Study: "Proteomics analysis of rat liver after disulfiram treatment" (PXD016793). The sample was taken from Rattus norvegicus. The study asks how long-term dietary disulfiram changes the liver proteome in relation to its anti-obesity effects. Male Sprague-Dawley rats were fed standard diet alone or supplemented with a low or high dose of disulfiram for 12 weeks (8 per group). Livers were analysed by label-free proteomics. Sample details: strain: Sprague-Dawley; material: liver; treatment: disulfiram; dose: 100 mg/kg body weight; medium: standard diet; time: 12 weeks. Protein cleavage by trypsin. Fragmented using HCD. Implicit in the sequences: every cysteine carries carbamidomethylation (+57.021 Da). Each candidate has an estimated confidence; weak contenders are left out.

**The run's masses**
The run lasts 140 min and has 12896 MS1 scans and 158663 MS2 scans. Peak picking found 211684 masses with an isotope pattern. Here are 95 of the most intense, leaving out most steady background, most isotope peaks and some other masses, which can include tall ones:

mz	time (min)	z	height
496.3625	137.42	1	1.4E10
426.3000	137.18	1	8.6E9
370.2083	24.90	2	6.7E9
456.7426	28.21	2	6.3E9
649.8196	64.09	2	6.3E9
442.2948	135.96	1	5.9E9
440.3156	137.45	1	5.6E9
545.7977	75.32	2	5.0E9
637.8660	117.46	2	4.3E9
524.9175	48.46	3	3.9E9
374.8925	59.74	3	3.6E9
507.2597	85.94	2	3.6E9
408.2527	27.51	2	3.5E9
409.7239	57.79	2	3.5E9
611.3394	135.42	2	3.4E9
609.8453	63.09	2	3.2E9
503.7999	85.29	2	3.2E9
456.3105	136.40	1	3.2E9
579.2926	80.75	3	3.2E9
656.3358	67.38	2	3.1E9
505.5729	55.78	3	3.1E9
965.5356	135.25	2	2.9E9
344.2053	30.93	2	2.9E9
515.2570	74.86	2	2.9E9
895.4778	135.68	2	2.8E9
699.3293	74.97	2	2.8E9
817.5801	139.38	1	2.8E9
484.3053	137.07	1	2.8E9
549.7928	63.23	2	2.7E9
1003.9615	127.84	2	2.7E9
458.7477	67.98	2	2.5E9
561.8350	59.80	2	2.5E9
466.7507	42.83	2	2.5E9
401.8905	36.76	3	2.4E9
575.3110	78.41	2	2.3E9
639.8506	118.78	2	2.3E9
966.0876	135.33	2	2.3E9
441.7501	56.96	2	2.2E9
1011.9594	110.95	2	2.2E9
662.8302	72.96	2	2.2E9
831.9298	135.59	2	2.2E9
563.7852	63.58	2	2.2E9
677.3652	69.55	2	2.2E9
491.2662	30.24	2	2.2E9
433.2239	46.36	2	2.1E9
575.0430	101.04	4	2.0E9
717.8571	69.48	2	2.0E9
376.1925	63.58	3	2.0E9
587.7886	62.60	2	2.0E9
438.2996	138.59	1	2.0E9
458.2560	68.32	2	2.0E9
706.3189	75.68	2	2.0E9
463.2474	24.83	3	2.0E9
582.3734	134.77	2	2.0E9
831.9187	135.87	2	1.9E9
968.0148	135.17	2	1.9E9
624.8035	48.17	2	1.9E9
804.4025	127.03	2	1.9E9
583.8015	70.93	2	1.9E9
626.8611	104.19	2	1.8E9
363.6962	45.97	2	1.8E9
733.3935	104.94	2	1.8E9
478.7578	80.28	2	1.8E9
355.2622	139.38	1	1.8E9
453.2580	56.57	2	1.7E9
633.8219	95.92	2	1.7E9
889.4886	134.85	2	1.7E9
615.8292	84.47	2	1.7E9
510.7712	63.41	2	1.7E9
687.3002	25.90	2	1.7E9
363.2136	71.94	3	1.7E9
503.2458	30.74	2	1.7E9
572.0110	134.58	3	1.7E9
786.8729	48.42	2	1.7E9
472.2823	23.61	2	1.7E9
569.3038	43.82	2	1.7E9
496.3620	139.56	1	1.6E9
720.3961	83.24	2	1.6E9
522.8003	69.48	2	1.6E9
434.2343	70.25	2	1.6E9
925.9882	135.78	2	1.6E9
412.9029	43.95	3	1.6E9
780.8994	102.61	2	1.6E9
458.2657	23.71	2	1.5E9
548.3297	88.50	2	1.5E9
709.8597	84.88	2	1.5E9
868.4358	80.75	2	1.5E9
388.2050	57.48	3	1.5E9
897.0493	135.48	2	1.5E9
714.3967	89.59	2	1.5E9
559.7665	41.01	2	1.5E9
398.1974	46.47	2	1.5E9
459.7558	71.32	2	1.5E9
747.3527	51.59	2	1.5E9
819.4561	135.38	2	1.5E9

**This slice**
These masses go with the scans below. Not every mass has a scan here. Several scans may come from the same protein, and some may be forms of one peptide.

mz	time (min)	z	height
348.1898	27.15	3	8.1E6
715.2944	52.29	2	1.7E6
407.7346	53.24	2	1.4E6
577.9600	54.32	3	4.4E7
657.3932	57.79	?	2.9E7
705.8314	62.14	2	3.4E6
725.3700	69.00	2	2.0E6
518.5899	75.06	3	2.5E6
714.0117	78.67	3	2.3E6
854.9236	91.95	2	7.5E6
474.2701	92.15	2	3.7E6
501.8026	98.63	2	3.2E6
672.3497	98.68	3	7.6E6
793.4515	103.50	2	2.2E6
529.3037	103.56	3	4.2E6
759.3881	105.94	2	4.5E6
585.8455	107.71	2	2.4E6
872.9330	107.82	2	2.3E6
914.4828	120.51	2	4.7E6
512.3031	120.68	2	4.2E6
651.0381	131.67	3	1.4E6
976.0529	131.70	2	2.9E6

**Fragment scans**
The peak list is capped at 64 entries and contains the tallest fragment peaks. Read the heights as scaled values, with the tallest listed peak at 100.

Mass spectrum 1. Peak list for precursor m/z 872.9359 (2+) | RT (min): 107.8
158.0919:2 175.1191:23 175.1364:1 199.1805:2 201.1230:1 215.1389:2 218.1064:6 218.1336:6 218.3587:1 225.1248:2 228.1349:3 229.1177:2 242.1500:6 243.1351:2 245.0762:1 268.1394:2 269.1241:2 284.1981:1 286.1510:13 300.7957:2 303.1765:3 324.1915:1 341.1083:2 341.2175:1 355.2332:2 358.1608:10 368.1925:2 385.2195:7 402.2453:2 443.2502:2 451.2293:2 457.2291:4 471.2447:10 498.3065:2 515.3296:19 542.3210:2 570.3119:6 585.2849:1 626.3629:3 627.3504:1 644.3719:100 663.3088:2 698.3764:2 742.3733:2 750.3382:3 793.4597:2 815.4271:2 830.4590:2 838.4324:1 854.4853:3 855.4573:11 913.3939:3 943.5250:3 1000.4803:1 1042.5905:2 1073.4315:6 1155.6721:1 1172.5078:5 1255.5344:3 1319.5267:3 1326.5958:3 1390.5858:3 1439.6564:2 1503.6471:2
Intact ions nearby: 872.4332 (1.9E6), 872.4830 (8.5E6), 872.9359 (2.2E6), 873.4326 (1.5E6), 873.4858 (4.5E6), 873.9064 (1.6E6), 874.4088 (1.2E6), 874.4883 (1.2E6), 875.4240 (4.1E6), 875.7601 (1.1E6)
Proposed sequence: ENDACLVEVNLNNIK (confidence 60%) / other (confidence 40%)
Source protein: Tropomodulin 3 (Tmod3, F7F0R0), if the peptide is right
Ion assignments:
- b3-H2O, 341.1083
- y6-NH3, 698.3764
- y13-H2O^2, 742.3733
- y8, 943.5250
- y9, 1042.5905
- y10, 1155.6721
Probable second peptide in the scan: LQLAM(+15.99)VCYSPDFER, 2+, precursor 872.91. Ions: y1 175.1191, b2 242.1500, b3 355.2332, y3 451.2293, y5 663.3088, y6 750.3382, y8 1073.4315, y9 1172.5078, y11 1390.5858

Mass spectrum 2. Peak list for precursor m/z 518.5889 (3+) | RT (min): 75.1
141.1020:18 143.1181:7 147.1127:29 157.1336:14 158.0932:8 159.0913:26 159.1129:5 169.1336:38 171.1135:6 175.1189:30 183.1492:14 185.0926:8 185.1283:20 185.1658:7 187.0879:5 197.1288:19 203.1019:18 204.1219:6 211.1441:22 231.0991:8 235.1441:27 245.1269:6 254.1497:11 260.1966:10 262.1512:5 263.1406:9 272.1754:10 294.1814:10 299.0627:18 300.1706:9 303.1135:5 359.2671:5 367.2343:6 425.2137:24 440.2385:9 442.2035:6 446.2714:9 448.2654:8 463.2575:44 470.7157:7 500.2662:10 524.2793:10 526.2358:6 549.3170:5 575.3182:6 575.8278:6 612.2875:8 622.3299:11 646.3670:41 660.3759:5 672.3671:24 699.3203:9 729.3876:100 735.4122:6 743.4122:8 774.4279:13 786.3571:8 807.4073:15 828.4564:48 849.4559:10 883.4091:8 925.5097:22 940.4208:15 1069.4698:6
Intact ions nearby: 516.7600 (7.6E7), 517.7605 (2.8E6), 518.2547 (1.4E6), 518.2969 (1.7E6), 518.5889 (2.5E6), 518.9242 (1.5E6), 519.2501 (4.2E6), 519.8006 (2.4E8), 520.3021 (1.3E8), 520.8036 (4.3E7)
Proposed sequence: LALWEGPSSGDHQR with an M+1 precursor (confidence 99%)
Source protein: FERM, ARHGEF and pleckstrin domain-containing protein 2 (Farp2, D3ZFK8)
Ion assignments:
- a2, 157.1336
- y1-NH3, 158.0932
- W immonium, 159.0913
- y1, 175.1189
- b2, 185.1283
- y3, 440.2385
- y8^2, 442.2035
- y9^2, 470.7157
- y10-H2O^2, 526.2358
- y5, 612.2875
- y6, 699.3203
- y7, 786.3571
- y8, 883.4091
- y9, 940.4208
- y10, 1069.4698

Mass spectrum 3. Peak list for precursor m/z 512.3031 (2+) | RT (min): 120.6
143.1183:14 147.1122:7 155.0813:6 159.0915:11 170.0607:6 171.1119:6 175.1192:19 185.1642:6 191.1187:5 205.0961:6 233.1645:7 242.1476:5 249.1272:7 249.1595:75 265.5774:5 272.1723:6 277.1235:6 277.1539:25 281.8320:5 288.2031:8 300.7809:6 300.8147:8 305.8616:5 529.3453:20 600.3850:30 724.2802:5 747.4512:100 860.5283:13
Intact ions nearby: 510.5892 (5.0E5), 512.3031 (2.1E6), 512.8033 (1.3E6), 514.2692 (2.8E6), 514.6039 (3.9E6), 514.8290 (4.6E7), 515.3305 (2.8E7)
Proposed sequence: YLFALQLR (confidence 99%)
Source protein: FERM, ARHGEF and pleckstrin domain-containing protein 2 (Farp2, D3ZFK8)
Ion assignments:
- y1, 175.1192
- int(LQ), 242.1476
- a2, 249.1595
- b2, 277.1539
- y2, 288.2031
- y4, 529.3453
- y5, 600.3850
- y6, 747.4512
- y7, 860.5283

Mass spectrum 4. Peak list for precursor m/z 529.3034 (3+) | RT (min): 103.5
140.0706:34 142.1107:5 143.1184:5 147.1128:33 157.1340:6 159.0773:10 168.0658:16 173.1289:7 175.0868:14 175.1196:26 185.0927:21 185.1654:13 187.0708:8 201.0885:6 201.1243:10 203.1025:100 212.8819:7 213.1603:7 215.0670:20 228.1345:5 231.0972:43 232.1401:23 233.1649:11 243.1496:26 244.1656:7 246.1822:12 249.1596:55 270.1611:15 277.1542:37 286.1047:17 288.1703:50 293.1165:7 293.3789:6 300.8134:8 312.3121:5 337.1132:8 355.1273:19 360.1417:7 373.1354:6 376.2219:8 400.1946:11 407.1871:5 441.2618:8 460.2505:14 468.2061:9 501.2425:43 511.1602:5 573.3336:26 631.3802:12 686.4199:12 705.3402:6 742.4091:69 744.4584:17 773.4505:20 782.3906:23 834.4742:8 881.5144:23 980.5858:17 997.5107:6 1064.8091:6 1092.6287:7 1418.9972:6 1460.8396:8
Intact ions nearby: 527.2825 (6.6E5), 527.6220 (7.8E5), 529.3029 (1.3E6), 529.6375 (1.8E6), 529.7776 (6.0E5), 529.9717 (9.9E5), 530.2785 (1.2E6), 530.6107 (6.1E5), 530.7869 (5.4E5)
Proposed sequence: TEYLVVHLQGSLVK (confidence 99%)
Source protein: Aminopeptidase N (Anpep, P15684)
Ion assignments:
- y1, 147.1128
- a2, 203.1025
- b2, 231.0972
- y2, 246.1822
- int(YLV), 376.2219
- y8^2, 441.2618
- y6, 631.3802
- y7, 744.4584
- y8, 881.5144
- y9, 980.5858

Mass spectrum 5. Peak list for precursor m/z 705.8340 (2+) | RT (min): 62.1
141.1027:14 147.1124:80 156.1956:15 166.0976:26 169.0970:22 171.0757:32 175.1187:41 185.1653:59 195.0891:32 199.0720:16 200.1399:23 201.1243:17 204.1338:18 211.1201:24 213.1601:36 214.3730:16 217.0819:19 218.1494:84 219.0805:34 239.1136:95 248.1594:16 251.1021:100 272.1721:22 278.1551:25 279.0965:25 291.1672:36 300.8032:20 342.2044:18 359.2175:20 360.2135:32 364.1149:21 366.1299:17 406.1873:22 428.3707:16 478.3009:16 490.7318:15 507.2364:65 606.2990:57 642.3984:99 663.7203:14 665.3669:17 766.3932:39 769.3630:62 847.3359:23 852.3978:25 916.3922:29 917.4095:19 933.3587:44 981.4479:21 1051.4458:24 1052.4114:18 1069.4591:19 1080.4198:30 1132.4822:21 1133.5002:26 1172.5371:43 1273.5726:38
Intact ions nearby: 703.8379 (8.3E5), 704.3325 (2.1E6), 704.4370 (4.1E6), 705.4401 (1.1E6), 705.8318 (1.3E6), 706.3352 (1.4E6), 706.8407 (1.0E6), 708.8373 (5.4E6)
Proposed sequence: HTSEDEAYFIAK (confidence 99%)
Source protein: FERM, ARHGEF and pleckstrin domain-containing protein 2 (Farp2, D3ZFK8)
Ion assignments:
- y1, 147.1124
- y2-H2O, 200.1399
- y2-NH3, 201.1243
- a2, 211.1201
- y2, 218.1494
- b2, 239.1136
- y4, 478.3009
- b8, 933.3587
- b9, 1080.4198
- y10, 1172.5371
- y11, 1273.5726

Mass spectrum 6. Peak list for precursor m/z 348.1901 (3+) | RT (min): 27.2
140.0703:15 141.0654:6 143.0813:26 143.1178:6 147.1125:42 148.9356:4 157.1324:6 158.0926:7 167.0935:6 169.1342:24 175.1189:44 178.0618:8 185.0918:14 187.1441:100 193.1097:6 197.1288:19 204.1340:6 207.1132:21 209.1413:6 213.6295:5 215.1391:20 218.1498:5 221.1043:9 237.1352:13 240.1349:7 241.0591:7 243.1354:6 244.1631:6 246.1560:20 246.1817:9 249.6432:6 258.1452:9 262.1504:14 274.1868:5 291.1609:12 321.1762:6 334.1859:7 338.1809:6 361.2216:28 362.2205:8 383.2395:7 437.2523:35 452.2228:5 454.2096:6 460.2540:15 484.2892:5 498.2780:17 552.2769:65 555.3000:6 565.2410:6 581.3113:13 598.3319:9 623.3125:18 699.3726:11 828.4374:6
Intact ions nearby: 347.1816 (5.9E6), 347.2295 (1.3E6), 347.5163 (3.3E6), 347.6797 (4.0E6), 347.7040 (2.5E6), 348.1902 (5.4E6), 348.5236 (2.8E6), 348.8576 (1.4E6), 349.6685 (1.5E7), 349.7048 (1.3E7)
Proposed sequence: TLETNTHVK (confidence 99%)
Source protein: Tropomodulin 3 (Tmod3, F7F0R0)
Ion assignments:
- y1, 147.1125
- a2, 187.1441
- b2-H2O, 197.1288
- b2, 215.1391
- y2, 246.1817
- y5-NH3^2, 291.1609
- int(THV), 338.1809
- y3, 383.2395
- int(NTHV), 452.2228
- y4, 484.2892
- y5-NH3, 581.3113
- y5, 598.3319
- y6, 699.3726

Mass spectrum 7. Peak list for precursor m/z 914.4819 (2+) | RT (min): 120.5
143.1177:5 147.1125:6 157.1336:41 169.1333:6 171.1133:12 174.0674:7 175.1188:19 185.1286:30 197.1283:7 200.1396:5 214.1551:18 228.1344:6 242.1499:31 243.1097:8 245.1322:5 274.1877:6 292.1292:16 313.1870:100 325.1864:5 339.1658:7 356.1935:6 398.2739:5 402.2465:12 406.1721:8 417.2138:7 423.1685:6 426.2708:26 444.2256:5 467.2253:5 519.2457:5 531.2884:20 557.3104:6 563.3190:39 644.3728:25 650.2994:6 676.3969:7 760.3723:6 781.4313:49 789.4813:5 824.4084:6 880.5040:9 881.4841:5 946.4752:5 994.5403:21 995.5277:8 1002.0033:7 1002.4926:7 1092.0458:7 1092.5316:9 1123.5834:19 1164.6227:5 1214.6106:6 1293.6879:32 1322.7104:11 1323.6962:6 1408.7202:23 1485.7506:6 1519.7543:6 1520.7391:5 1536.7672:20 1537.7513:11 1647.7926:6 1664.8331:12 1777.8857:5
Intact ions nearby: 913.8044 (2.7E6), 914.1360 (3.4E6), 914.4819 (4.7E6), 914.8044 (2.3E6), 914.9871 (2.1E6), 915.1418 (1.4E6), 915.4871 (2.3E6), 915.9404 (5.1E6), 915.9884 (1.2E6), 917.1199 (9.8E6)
Proposed sequence: VAATYGTNNFLLPYGVK (confidence 99%)
Source protein: Type 2 lactosamine alpha-2,3-sialyltransferase (St3gal6, P61943)
Ion assignments:
- a2, 143.1177
- y1, 147.1125
- b2, 171.1133
- a3, 214.1551
- b3, 242.1499
- b4-H2O, 325.1864
- y5, 563.3190
- y6, 676.3969
- b8-H2O, 760.3723
- y7, 789.4813
- y10, 1164.6227
- y12, 1322.7104
- y13, 1485.7506
- b16-NH3, 1664.8331
Probable second peptide in the scan: AIQIMYQNLQQDGLENVHLEQVR, 3+, precursor 913.80. Ions: y1 175.1188, b2 185.1286, y2 274.1877, b3 313.1870, y3 402.2465, b4 426.2708, y4 531.2884, b5 557.3104, y5 644.3728, y6 781.4313, y7 880.5040, y8 994.5403, y9 1123.5834, y11 1293.6879, y12 1408.7202, y13 1536.7672

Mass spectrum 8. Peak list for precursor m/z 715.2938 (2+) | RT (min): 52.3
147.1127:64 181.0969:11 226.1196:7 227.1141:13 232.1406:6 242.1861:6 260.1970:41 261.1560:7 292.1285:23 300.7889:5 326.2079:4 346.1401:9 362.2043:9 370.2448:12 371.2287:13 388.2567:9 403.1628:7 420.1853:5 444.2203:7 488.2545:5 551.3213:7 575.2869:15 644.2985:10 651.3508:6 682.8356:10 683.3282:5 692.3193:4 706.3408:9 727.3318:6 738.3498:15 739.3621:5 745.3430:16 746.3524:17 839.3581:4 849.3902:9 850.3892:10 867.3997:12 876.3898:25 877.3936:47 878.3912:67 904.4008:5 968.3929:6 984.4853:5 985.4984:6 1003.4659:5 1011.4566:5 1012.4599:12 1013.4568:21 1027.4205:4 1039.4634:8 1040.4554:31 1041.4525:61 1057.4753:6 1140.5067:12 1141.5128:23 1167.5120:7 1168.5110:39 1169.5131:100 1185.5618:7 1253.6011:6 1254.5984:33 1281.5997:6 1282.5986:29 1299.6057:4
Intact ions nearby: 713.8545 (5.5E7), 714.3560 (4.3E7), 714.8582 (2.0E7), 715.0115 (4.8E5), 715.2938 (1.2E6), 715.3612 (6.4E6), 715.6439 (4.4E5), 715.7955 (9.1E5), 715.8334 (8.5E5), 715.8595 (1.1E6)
Proposed sequence: (-17.03)-QYAGCEYSQQGR (confidence 90%)
Source protein: Protein YIPF5 (Yipf5, Q5XID0)
Ion assignments:
- y2, 232.1406
- b3, 346.1401
- b4, 403.1628
- y4, 488.2545
- y5, 575.2869
- y6, 738.3498
- y7-H2O, 849.3902
- y7, 867.3997
- y8, 1027.4205
Probable second peptide in the scan: RCEFVM(+15.99)EVTNK, 2+, precursor 714.83. Ions: y1 147.1127, y2 261.1560, y3 362.2043, b5 692.3193, b6 839.3581, b7 968.3929, b9 1168.5110

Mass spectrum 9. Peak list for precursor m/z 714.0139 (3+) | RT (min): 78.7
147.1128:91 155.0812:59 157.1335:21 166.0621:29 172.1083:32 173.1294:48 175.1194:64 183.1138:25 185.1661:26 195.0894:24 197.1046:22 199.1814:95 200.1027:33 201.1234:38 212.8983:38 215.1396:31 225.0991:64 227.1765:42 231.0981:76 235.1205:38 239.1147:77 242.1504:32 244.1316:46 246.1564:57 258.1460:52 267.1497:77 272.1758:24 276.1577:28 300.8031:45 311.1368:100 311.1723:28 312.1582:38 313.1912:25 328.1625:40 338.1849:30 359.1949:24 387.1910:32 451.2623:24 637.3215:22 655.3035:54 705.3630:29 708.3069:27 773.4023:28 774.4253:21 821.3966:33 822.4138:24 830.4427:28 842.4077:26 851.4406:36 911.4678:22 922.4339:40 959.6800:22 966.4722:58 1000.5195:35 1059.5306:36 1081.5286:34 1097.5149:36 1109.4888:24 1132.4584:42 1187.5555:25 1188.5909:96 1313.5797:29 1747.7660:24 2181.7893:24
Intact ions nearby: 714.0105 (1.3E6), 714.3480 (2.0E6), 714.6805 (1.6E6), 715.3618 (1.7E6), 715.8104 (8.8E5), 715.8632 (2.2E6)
Proposed sequence: LLSHLEEMQHTISTDEEK (confidence 99%)
Source protein: Rho guanine nucleotide exchange factor 1 (Arhgef1, Q9Z1I6)
Ion assignments:
- y1, 147.1128
- a2, 199.1814
- b2, 227.1765
- y2-H2O, 258.1460
- y2, 276.1577
- y5^2, 311.1368
- int(LSH), 338.1849
- y3-H2O, 387.1910
- b4, 451.2623
- y6, 708.3069
- y7, 821.3966
- y8, 922.4339
- b9, 1081.5286
- y10, 1187.5555

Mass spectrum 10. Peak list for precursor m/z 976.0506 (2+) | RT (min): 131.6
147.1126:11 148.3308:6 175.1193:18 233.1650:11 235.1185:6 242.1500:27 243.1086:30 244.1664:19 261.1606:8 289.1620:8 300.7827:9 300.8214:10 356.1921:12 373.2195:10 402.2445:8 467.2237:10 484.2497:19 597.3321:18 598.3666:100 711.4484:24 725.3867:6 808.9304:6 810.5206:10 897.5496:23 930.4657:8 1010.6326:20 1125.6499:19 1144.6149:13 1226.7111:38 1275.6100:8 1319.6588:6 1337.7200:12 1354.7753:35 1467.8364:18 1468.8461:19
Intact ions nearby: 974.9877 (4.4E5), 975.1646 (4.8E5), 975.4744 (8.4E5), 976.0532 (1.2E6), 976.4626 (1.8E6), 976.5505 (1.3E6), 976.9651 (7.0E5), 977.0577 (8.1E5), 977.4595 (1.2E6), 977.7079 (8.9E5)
Proposed sequence: IQNQLQTDLSVIPVINR (confidence 99%)
Source protein: Aminopeptidase N (Anpep, P15684)
Ion assignments:
- y1, 175.1193
- b2, 242.1500
- int(QN), 243.1086
- y2, 289.1620
- b3, 356.1921
- y3, 402.2445
- b4-NH3, 467.2237
- b4, 484.2497
- b5, 597.3321
- y5, 598.3666
- y6, 711.4484
- b6, 725.3867
- y7, 810.5206
- y8, 897.5496
- y9, 1010.6326
- y10, 1125.6499
- y11, 1226.7111
- y12-NH3, 1337.7200
- y12, 1354.7753
- y13, 1467.8364
- y13 13C, 1468.8461

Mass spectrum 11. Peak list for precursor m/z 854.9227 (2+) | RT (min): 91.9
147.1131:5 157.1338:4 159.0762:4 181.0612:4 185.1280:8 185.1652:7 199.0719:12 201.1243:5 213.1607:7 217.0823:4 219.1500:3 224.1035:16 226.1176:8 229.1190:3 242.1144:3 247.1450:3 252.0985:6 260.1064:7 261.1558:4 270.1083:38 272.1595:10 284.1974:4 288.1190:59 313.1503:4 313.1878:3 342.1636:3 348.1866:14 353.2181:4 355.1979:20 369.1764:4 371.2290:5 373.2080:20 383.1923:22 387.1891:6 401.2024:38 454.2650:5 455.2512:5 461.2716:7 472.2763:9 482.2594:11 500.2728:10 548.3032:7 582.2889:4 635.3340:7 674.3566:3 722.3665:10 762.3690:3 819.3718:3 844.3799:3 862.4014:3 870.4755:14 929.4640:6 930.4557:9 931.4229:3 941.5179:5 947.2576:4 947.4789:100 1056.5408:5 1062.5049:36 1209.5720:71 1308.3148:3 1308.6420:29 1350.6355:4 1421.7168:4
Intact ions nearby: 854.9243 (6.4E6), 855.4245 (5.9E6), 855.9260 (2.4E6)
Proposed sequence: ESALVFDPQSSSISNK (confidence 99%)
Source protein: Aminopeptidase N (Anpep, P15684)
Ion assignments:
- y1, 147.1131
- int(AL-CO), 157.1338
- int(SA), 159.0762
- int(AL), 185.1280
- int(LV-CO), 185.1652
- b2-H2O, 199.0719
- int(SI), 201.1243
- int(LV), 213.1607
- b2, 217.0823
- int(VF-CO), 219.1500
- int(PQ), 226.1176
- int(VF), 247.1450
- y2, 261.1558
- b3-H2O, 270.1083
- int(SAL), 272.1595
- int(ALV), 284.1974
- b3, 288.1190
- int(PQS), 313.1503
- y3, 348.1866
- int(SALV), 371.2290
- a4, 373.2080
- b4-H2O, 383.1923
- b4, 401.2024
- y4, 461.2716
- a5, 472.2763
- b5-H2O, 482.2594
- b5, 500.2728
- y5, 548.3032
- y6, 635.3340
- y7, 722.3665
- b7, 762.3690
- y9-H2O, 929.4640
- y9-NH3, 930.4557
- y9, 947.4789
- y10, 1062.5049
- y11, 1209.5720
- y12, 1308.6420
- y13, 1421.7168
Probable second peptide in the scan: MGAVFM(+15.99)DAPVSGGVGAAR, 2+, precursor 854.91. Ions: b3 260.1064, y8 674.3566, y10 870.4755, y11 941.5179, y12 1056.5408

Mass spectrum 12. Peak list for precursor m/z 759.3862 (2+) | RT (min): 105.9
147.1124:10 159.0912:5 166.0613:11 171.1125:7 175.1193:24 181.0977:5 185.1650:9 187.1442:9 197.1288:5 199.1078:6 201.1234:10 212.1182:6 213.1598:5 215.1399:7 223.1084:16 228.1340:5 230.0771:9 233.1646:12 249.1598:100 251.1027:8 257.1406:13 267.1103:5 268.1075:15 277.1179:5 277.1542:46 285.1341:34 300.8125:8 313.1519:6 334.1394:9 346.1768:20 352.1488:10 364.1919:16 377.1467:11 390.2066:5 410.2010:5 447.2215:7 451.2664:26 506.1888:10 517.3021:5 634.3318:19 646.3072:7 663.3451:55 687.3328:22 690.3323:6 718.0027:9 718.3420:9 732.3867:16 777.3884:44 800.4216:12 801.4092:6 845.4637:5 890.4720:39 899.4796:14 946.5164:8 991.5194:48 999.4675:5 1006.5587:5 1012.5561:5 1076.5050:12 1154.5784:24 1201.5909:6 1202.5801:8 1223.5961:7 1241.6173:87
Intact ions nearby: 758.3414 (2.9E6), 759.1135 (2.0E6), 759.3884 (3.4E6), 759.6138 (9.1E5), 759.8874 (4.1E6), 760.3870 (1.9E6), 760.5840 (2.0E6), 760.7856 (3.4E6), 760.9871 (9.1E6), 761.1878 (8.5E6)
Proposed sequence: YLSYTLNPDYIR (confidence 99%)
Source protein: Aminopeptidase N (Anpep, P15684)
Ion assignments:
- y1, 175.1193
- int(TL-CO), 187.1442
- int(TL-H2O), 197.1288
- int(LS), 201.1234
- int(TL), 215.1399
- int(SY-CO), 223.1084
- int(LN), 228.1340
- a2, 249.1598
- int(SY), 251.1027
- b2, 277.1542
- int(SYT-H2O), 334.1394
- b3-H2O, 346.1768
- int(SYT), 352.1488
- y3, 451.2664
- y5, 663.3451
- y6, 777.3884
- y7, 890.4720
- y8, 991.5194
- y9, 1154.5784
- y10-H2O, 1223.5961
- y10, 1241.6173

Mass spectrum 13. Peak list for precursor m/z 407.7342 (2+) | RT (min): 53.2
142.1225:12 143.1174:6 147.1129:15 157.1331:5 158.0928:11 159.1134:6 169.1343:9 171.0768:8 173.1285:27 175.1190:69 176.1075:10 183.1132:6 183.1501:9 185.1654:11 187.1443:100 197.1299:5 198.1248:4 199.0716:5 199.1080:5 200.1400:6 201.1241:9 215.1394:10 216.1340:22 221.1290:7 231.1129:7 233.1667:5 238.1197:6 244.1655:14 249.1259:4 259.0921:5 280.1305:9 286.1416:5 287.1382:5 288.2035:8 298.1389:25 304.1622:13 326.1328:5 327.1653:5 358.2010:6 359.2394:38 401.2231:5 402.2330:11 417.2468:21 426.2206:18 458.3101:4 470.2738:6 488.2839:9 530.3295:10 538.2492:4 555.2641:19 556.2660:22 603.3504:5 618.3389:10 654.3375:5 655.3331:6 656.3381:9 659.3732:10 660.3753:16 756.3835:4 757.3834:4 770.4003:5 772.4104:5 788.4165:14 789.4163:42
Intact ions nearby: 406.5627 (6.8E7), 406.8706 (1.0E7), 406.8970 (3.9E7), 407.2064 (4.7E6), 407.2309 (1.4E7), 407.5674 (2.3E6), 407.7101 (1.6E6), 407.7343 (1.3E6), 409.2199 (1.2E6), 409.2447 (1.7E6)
Proposed sequence: VPCAVLR (confidence 70%) / other (confidence 30%)
Source protein: Protein THEM6 (Them6, Q5XIE1), if the peptide is right
Ion assignments:
- y1-NH3, 158.0928
- a2, 169.1343
- y1, 175.1190
- b2, 197.1299
- y2, 288.2035
- y6^2, 358.2010
- y4, 458.3101
- y5, 618.3389
Probable second peptide in the scan: TISKEEILER, 3+, precursor 406.56. Ions: b2 215.1394, y2 304.1622, y3 417.2468, y4 530.3295, y5 659.3732, y6 788.4165

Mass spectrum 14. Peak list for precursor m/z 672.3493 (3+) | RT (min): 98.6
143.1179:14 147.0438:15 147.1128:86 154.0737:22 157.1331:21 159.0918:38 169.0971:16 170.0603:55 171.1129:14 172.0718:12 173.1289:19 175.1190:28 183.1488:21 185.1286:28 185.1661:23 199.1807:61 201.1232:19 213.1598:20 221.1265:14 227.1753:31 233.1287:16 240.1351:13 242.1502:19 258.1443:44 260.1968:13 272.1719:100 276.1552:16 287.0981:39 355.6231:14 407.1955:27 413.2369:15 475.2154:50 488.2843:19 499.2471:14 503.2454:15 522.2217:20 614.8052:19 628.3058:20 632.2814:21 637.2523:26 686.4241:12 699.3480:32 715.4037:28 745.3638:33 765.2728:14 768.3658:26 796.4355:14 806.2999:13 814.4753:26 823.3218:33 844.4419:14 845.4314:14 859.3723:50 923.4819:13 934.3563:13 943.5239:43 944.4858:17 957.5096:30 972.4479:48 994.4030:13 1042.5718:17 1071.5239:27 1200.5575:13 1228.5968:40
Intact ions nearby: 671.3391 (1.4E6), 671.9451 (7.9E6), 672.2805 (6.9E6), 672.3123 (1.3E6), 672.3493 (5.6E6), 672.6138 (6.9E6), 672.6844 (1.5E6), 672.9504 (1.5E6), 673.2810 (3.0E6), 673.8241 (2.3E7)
Proposed sequence: IRENDACLVEVNLNNIK with an M+1 precursor (confidence 99%)
Source protein: Tropomodulin 3 (Tmod3, F7F0R0)
Ion assignments:
- y1, 147.1128
- y2, 260.1968
- y4, 488.2843
- b5, 628.3058
- b6, 699.3480
- y6, 715.4037
- y7, 814.4753
- b7, 859.3723
- y8, 943.5239
- b8, 972.4479
- y9, 1042.5718
- b9, 1071.5239
- b10, 1200.5575

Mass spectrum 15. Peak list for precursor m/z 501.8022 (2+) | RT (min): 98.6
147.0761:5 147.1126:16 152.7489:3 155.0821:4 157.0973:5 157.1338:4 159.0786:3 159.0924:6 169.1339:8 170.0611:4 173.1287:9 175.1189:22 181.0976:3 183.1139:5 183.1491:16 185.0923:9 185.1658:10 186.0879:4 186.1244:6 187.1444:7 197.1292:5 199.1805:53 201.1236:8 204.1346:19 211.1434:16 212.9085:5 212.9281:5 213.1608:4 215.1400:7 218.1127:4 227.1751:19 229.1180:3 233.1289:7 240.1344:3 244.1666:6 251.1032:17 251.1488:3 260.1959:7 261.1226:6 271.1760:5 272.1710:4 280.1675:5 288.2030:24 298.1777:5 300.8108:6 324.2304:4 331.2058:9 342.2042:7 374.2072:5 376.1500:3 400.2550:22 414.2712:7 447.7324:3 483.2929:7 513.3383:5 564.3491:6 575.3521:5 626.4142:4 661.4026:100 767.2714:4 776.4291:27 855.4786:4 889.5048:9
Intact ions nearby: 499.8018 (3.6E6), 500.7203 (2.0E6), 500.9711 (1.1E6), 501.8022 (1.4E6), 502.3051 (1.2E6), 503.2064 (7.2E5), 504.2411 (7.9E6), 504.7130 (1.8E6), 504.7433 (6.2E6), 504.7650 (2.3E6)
Proposed sequence: ILDPYIIR (confidence 99%)
Source protein: Type 2 lactosamine alpha-2,3-sialyltransferase (St3gal6, P61943)
Ion assignments:
- y1, 175.1189
- a2, 199.1805
- int(LD-CO), 201.1236
- b2, 227.1751
- int(LD), 229.1180
- int(PY-CO), 233.1289
- int(PY), 261.1226
- y2-NH3, 271.1760
- y2, 288.2030
- y5^2, 331.2058
- b3, 342.2042
- int(PYI), 374.2072
- int(DPY), 376.1500
- y4, 564.3491
- y5, 661.4026
- y6, 776.4291
- y7, 889.5048

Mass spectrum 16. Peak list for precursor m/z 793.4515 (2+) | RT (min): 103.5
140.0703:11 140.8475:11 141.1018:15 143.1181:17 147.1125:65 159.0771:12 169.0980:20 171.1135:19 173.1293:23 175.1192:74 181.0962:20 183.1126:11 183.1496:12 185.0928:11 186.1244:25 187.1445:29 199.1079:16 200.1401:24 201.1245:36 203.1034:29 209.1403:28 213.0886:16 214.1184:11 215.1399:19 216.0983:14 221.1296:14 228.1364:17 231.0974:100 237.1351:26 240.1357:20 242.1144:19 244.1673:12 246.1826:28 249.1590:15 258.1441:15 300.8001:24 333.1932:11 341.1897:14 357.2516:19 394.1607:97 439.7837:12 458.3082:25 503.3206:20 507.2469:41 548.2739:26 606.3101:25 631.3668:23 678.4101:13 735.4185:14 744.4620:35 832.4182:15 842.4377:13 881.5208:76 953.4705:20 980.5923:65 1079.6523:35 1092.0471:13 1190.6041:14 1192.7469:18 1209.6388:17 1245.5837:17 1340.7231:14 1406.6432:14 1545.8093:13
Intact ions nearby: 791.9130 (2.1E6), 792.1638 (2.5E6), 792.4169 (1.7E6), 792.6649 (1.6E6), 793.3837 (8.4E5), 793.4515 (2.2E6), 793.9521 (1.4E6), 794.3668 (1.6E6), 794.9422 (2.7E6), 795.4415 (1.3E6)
Same neutral mass as scan 4, in a different charge state and at about the same time. Recurring here: that scan's b2, y1, y2, y6, y7, y8 and y9.
Proposed sequence: TEYLVVHLQGSLVK (confidence 99%)
Source protein: Aminopeptidase N (Anpep, P15684)
Ion assignments:
- y1, 147.1125
- int(SL-CO), 173.1293
- int(SL-H2O), 183.1126
- int(SL), 201.1245
- a2, 203.1034
- int(VH-CO), 209.1403
- b2-H2O, 213.0886
- b2, 231.0974
- int(VH), 237.1351
- int(GSL-H2O), 240.1357
- y2, 246.1826
- int(GSL), 258.1441
- b3, 394.1607
- y5, 503.3206
- b4, 507.2469
- b5, 606.3101
- y6, 631.3668
- y12^2, 678.4101
- y7, 744.4620
- b7, 842.4377
- y8, 881.5208
- y9, 980.5923
- y10, 1079.6523
- y11, 1192.7469
- b11-H2O, 1209.6388
- b12, 1340.7231

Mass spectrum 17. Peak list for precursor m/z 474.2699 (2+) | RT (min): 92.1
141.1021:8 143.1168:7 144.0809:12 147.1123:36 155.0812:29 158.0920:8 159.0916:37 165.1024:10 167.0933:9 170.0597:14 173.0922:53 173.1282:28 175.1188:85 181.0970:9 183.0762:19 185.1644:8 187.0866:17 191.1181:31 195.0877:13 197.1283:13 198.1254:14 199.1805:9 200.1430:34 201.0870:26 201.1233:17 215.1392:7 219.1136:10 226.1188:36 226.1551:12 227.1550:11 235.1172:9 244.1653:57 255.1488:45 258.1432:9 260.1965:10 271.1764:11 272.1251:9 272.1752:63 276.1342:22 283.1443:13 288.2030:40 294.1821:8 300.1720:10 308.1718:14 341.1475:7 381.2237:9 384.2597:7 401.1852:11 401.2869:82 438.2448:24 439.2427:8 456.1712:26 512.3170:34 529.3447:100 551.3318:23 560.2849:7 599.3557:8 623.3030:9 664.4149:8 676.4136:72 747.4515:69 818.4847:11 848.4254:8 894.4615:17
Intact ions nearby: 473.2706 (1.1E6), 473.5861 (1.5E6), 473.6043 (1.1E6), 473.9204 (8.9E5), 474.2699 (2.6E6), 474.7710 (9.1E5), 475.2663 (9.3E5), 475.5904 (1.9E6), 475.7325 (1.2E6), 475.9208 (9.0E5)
Proposed sequence: EAAFQLLR (confidence 99%)
Source protein: Type 2 lactosamine alpha-2,3-sialyltransferase (St3gal6, P61943)
Ion assignments:
- y1-NH3, 158.0920
- a2, 173.0922
- y1, 175.1188
- b2-H2O, 183.0762
- int(AF-CO), 191.1181
- b2, 201.0870
- int(AF), 219.1136
- y2-NH3, 271.1764
- b3, 272.1251
- int(FQ), 276.1342
- y2, 288.2030
- y3-NH3, 384.2597
- b4-H2O, 401.1852
- y3, 401.2869
- y4-NH3, 512.3170
- y4, 529.3447
- y5, 676.4136
- y6, 747.4515
- y7, 818.4847

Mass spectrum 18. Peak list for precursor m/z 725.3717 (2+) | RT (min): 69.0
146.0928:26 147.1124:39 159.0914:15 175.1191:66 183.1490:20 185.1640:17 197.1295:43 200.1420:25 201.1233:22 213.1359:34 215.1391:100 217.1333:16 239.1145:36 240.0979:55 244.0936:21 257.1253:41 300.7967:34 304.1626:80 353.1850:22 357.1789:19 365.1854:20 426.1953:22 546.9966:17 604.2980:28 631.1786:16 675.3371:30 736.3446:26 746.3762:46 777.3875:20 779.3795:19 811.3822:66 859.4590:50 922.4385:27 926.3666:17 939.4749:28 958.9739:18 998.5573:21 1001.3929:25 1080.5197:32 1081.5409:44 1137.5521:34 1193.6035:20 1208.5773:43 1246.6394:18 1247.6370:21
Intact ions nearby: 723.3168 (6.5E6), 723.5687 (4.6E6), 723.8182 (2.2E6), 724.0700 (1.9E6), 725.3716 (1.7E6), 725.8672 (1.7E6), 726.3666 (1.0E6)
Proposed sequence: QQLGTSVELEM(+15.99)AK (confidence 70%) / other (confidence 30%)
Source protein: Tropomodulin 3 (Tmod3, F7F0R0), if the peptide is right
Ion assignments:
- y1, 147.1124
- y2-NH3, 201.1233
- b2-H2O, 239.1145
- b2-NH3, 240.0979
- b2, 257.1253
- b3-NH3, 353.1850
- y3, 365.1854
- y6, 736.3446
- y8, 922.4385
- b9-NH3, 939.4749
- y10, 1080.5197
- y11, 1193.6035

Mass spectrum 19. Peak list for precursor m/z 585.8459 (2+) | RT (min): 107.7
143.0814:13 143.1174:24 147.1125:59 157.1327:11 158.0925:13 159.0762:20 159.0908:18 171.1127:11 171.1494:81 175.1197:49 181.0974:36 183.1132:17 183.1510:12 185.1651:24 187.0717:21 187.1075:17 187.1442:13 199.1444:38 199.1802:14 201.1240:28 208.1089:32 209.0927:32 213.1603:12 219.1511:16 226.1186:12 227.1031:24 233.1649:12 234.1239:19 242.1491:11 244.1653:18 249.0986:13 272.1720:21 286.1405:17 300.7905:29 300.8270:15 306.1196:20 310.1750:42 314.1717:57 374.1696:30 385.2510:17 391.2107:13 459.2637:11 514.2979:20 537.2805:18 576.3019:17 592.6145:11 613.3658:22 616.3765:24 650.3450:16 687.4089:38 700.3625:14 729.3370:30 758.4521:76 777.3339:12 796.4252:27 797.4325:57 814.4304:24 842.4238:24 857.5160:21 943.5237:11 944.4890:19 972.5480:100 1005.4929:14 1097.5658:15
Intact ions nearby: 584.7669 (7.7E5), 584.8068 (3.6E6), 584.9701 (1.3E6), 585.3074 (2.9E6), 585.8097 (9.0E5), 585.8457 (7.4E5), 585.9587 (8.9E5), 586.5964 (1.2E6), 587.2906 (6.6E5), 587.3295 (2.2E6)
Proposed sequence: VVDVAASLAGLR (confidence 99%)
Source protein: AN1-type zinc finger protein 1 (Zfand1, A6IH39)
Ion assignments:
- y1-NH3, 158.0925
- a2, 171.1494
- y1, 175.1197
- b2, 199.1444
- int(VAA), 242.1491
- int(DVA), 286.1405
- b3, 314.1717
- y6, 616.3765
- y7, 687.4089
- y8, 758.4521
- y9, 857.5160
- y10, 972.5480

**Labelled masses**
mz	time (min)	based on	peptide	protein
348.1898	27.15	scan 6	TLETNTHVK	Tmod3
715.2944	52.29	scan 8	(-17.03)-QYAGCEYSQQGR	Yipf5
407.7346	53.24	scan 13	VPCAVLR (uncertain)	Them6, if the peptide is right
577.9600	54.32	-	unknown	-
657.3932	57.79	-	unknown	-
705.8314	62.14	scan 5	HTSEDEAYFIAK	Farp2
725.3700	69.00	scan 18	QQLGTSVELEM(+15.99)AK (uncertain)	Tmod3, if the peptide is right
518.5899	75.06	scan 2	LALWEGPSSGDHQR with an M+1 precursor	Farp2
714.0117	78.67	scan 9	LLSHLEEMQHTISTDEEK	Arhgef1
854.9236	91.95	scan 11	ESALVFDPQSSSISNK	Anpep
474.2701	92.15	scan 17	EAAFQLLR	St3gal6
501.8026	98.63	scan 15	ILDPYIIR	St3gal6
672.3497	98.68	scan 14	IRENDACLVEVNLNNIK with an M+1 precursor	Tmod3
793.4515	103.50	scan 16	TEYLVVHLQGSLVK	Anpep
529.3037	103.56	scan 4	TEYLVVHLQGSLVK	Anpep
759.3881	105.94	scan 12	YLSYTLNPDYIR	Anpep
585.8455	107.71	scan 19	VVDVAASLAGLR	Zfand1
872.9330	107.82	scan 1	ENDACLVEVNLNNIK (uncertain)	Tmod3, if the peptide is right
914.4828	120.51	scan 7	VAATYGTNNFLLPYGVK	St3gal6
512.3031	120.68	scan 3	YLFALQLR	Farp2
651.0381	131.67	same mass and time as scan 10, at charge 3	IQNQLQTDLSVIPVINR	Anpep
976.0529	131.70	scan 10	IQNQLQTDLSVIPVINR	Anpep

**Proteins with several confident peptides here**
- Scans 2, 3 and 5: 3 peptides of FERM, ARHGEF and pleckstrin domain-containing protein 2 (Farp2, D3ZFK8). These scans cover residues 138-145, 532-543 and 603-616 of its 1060 residues.
- Scans 4, 10, 11, 12 and 16: 4 peptides of Aminopeptidase N (Anpep, P15684). These scans cover residues 159-172, 363-378, 641-657 and 843-854 of its 965 residues.
- Scans 6 and 14: 2 peptides of Tropomodulin 3 (Tmod3, F7F0R0). These scans cover residues 193-209 and 222-230 of its 359 residues. Scans 1 and 18 may belong here too.
- Scans 7, 15 and 17: 3 peptides of Type 2 lactosamine alpha-2,3-sialyltransferase (St3gal6, P61943). These scans cover residues 72-88 and 228-243 of its 331 residues.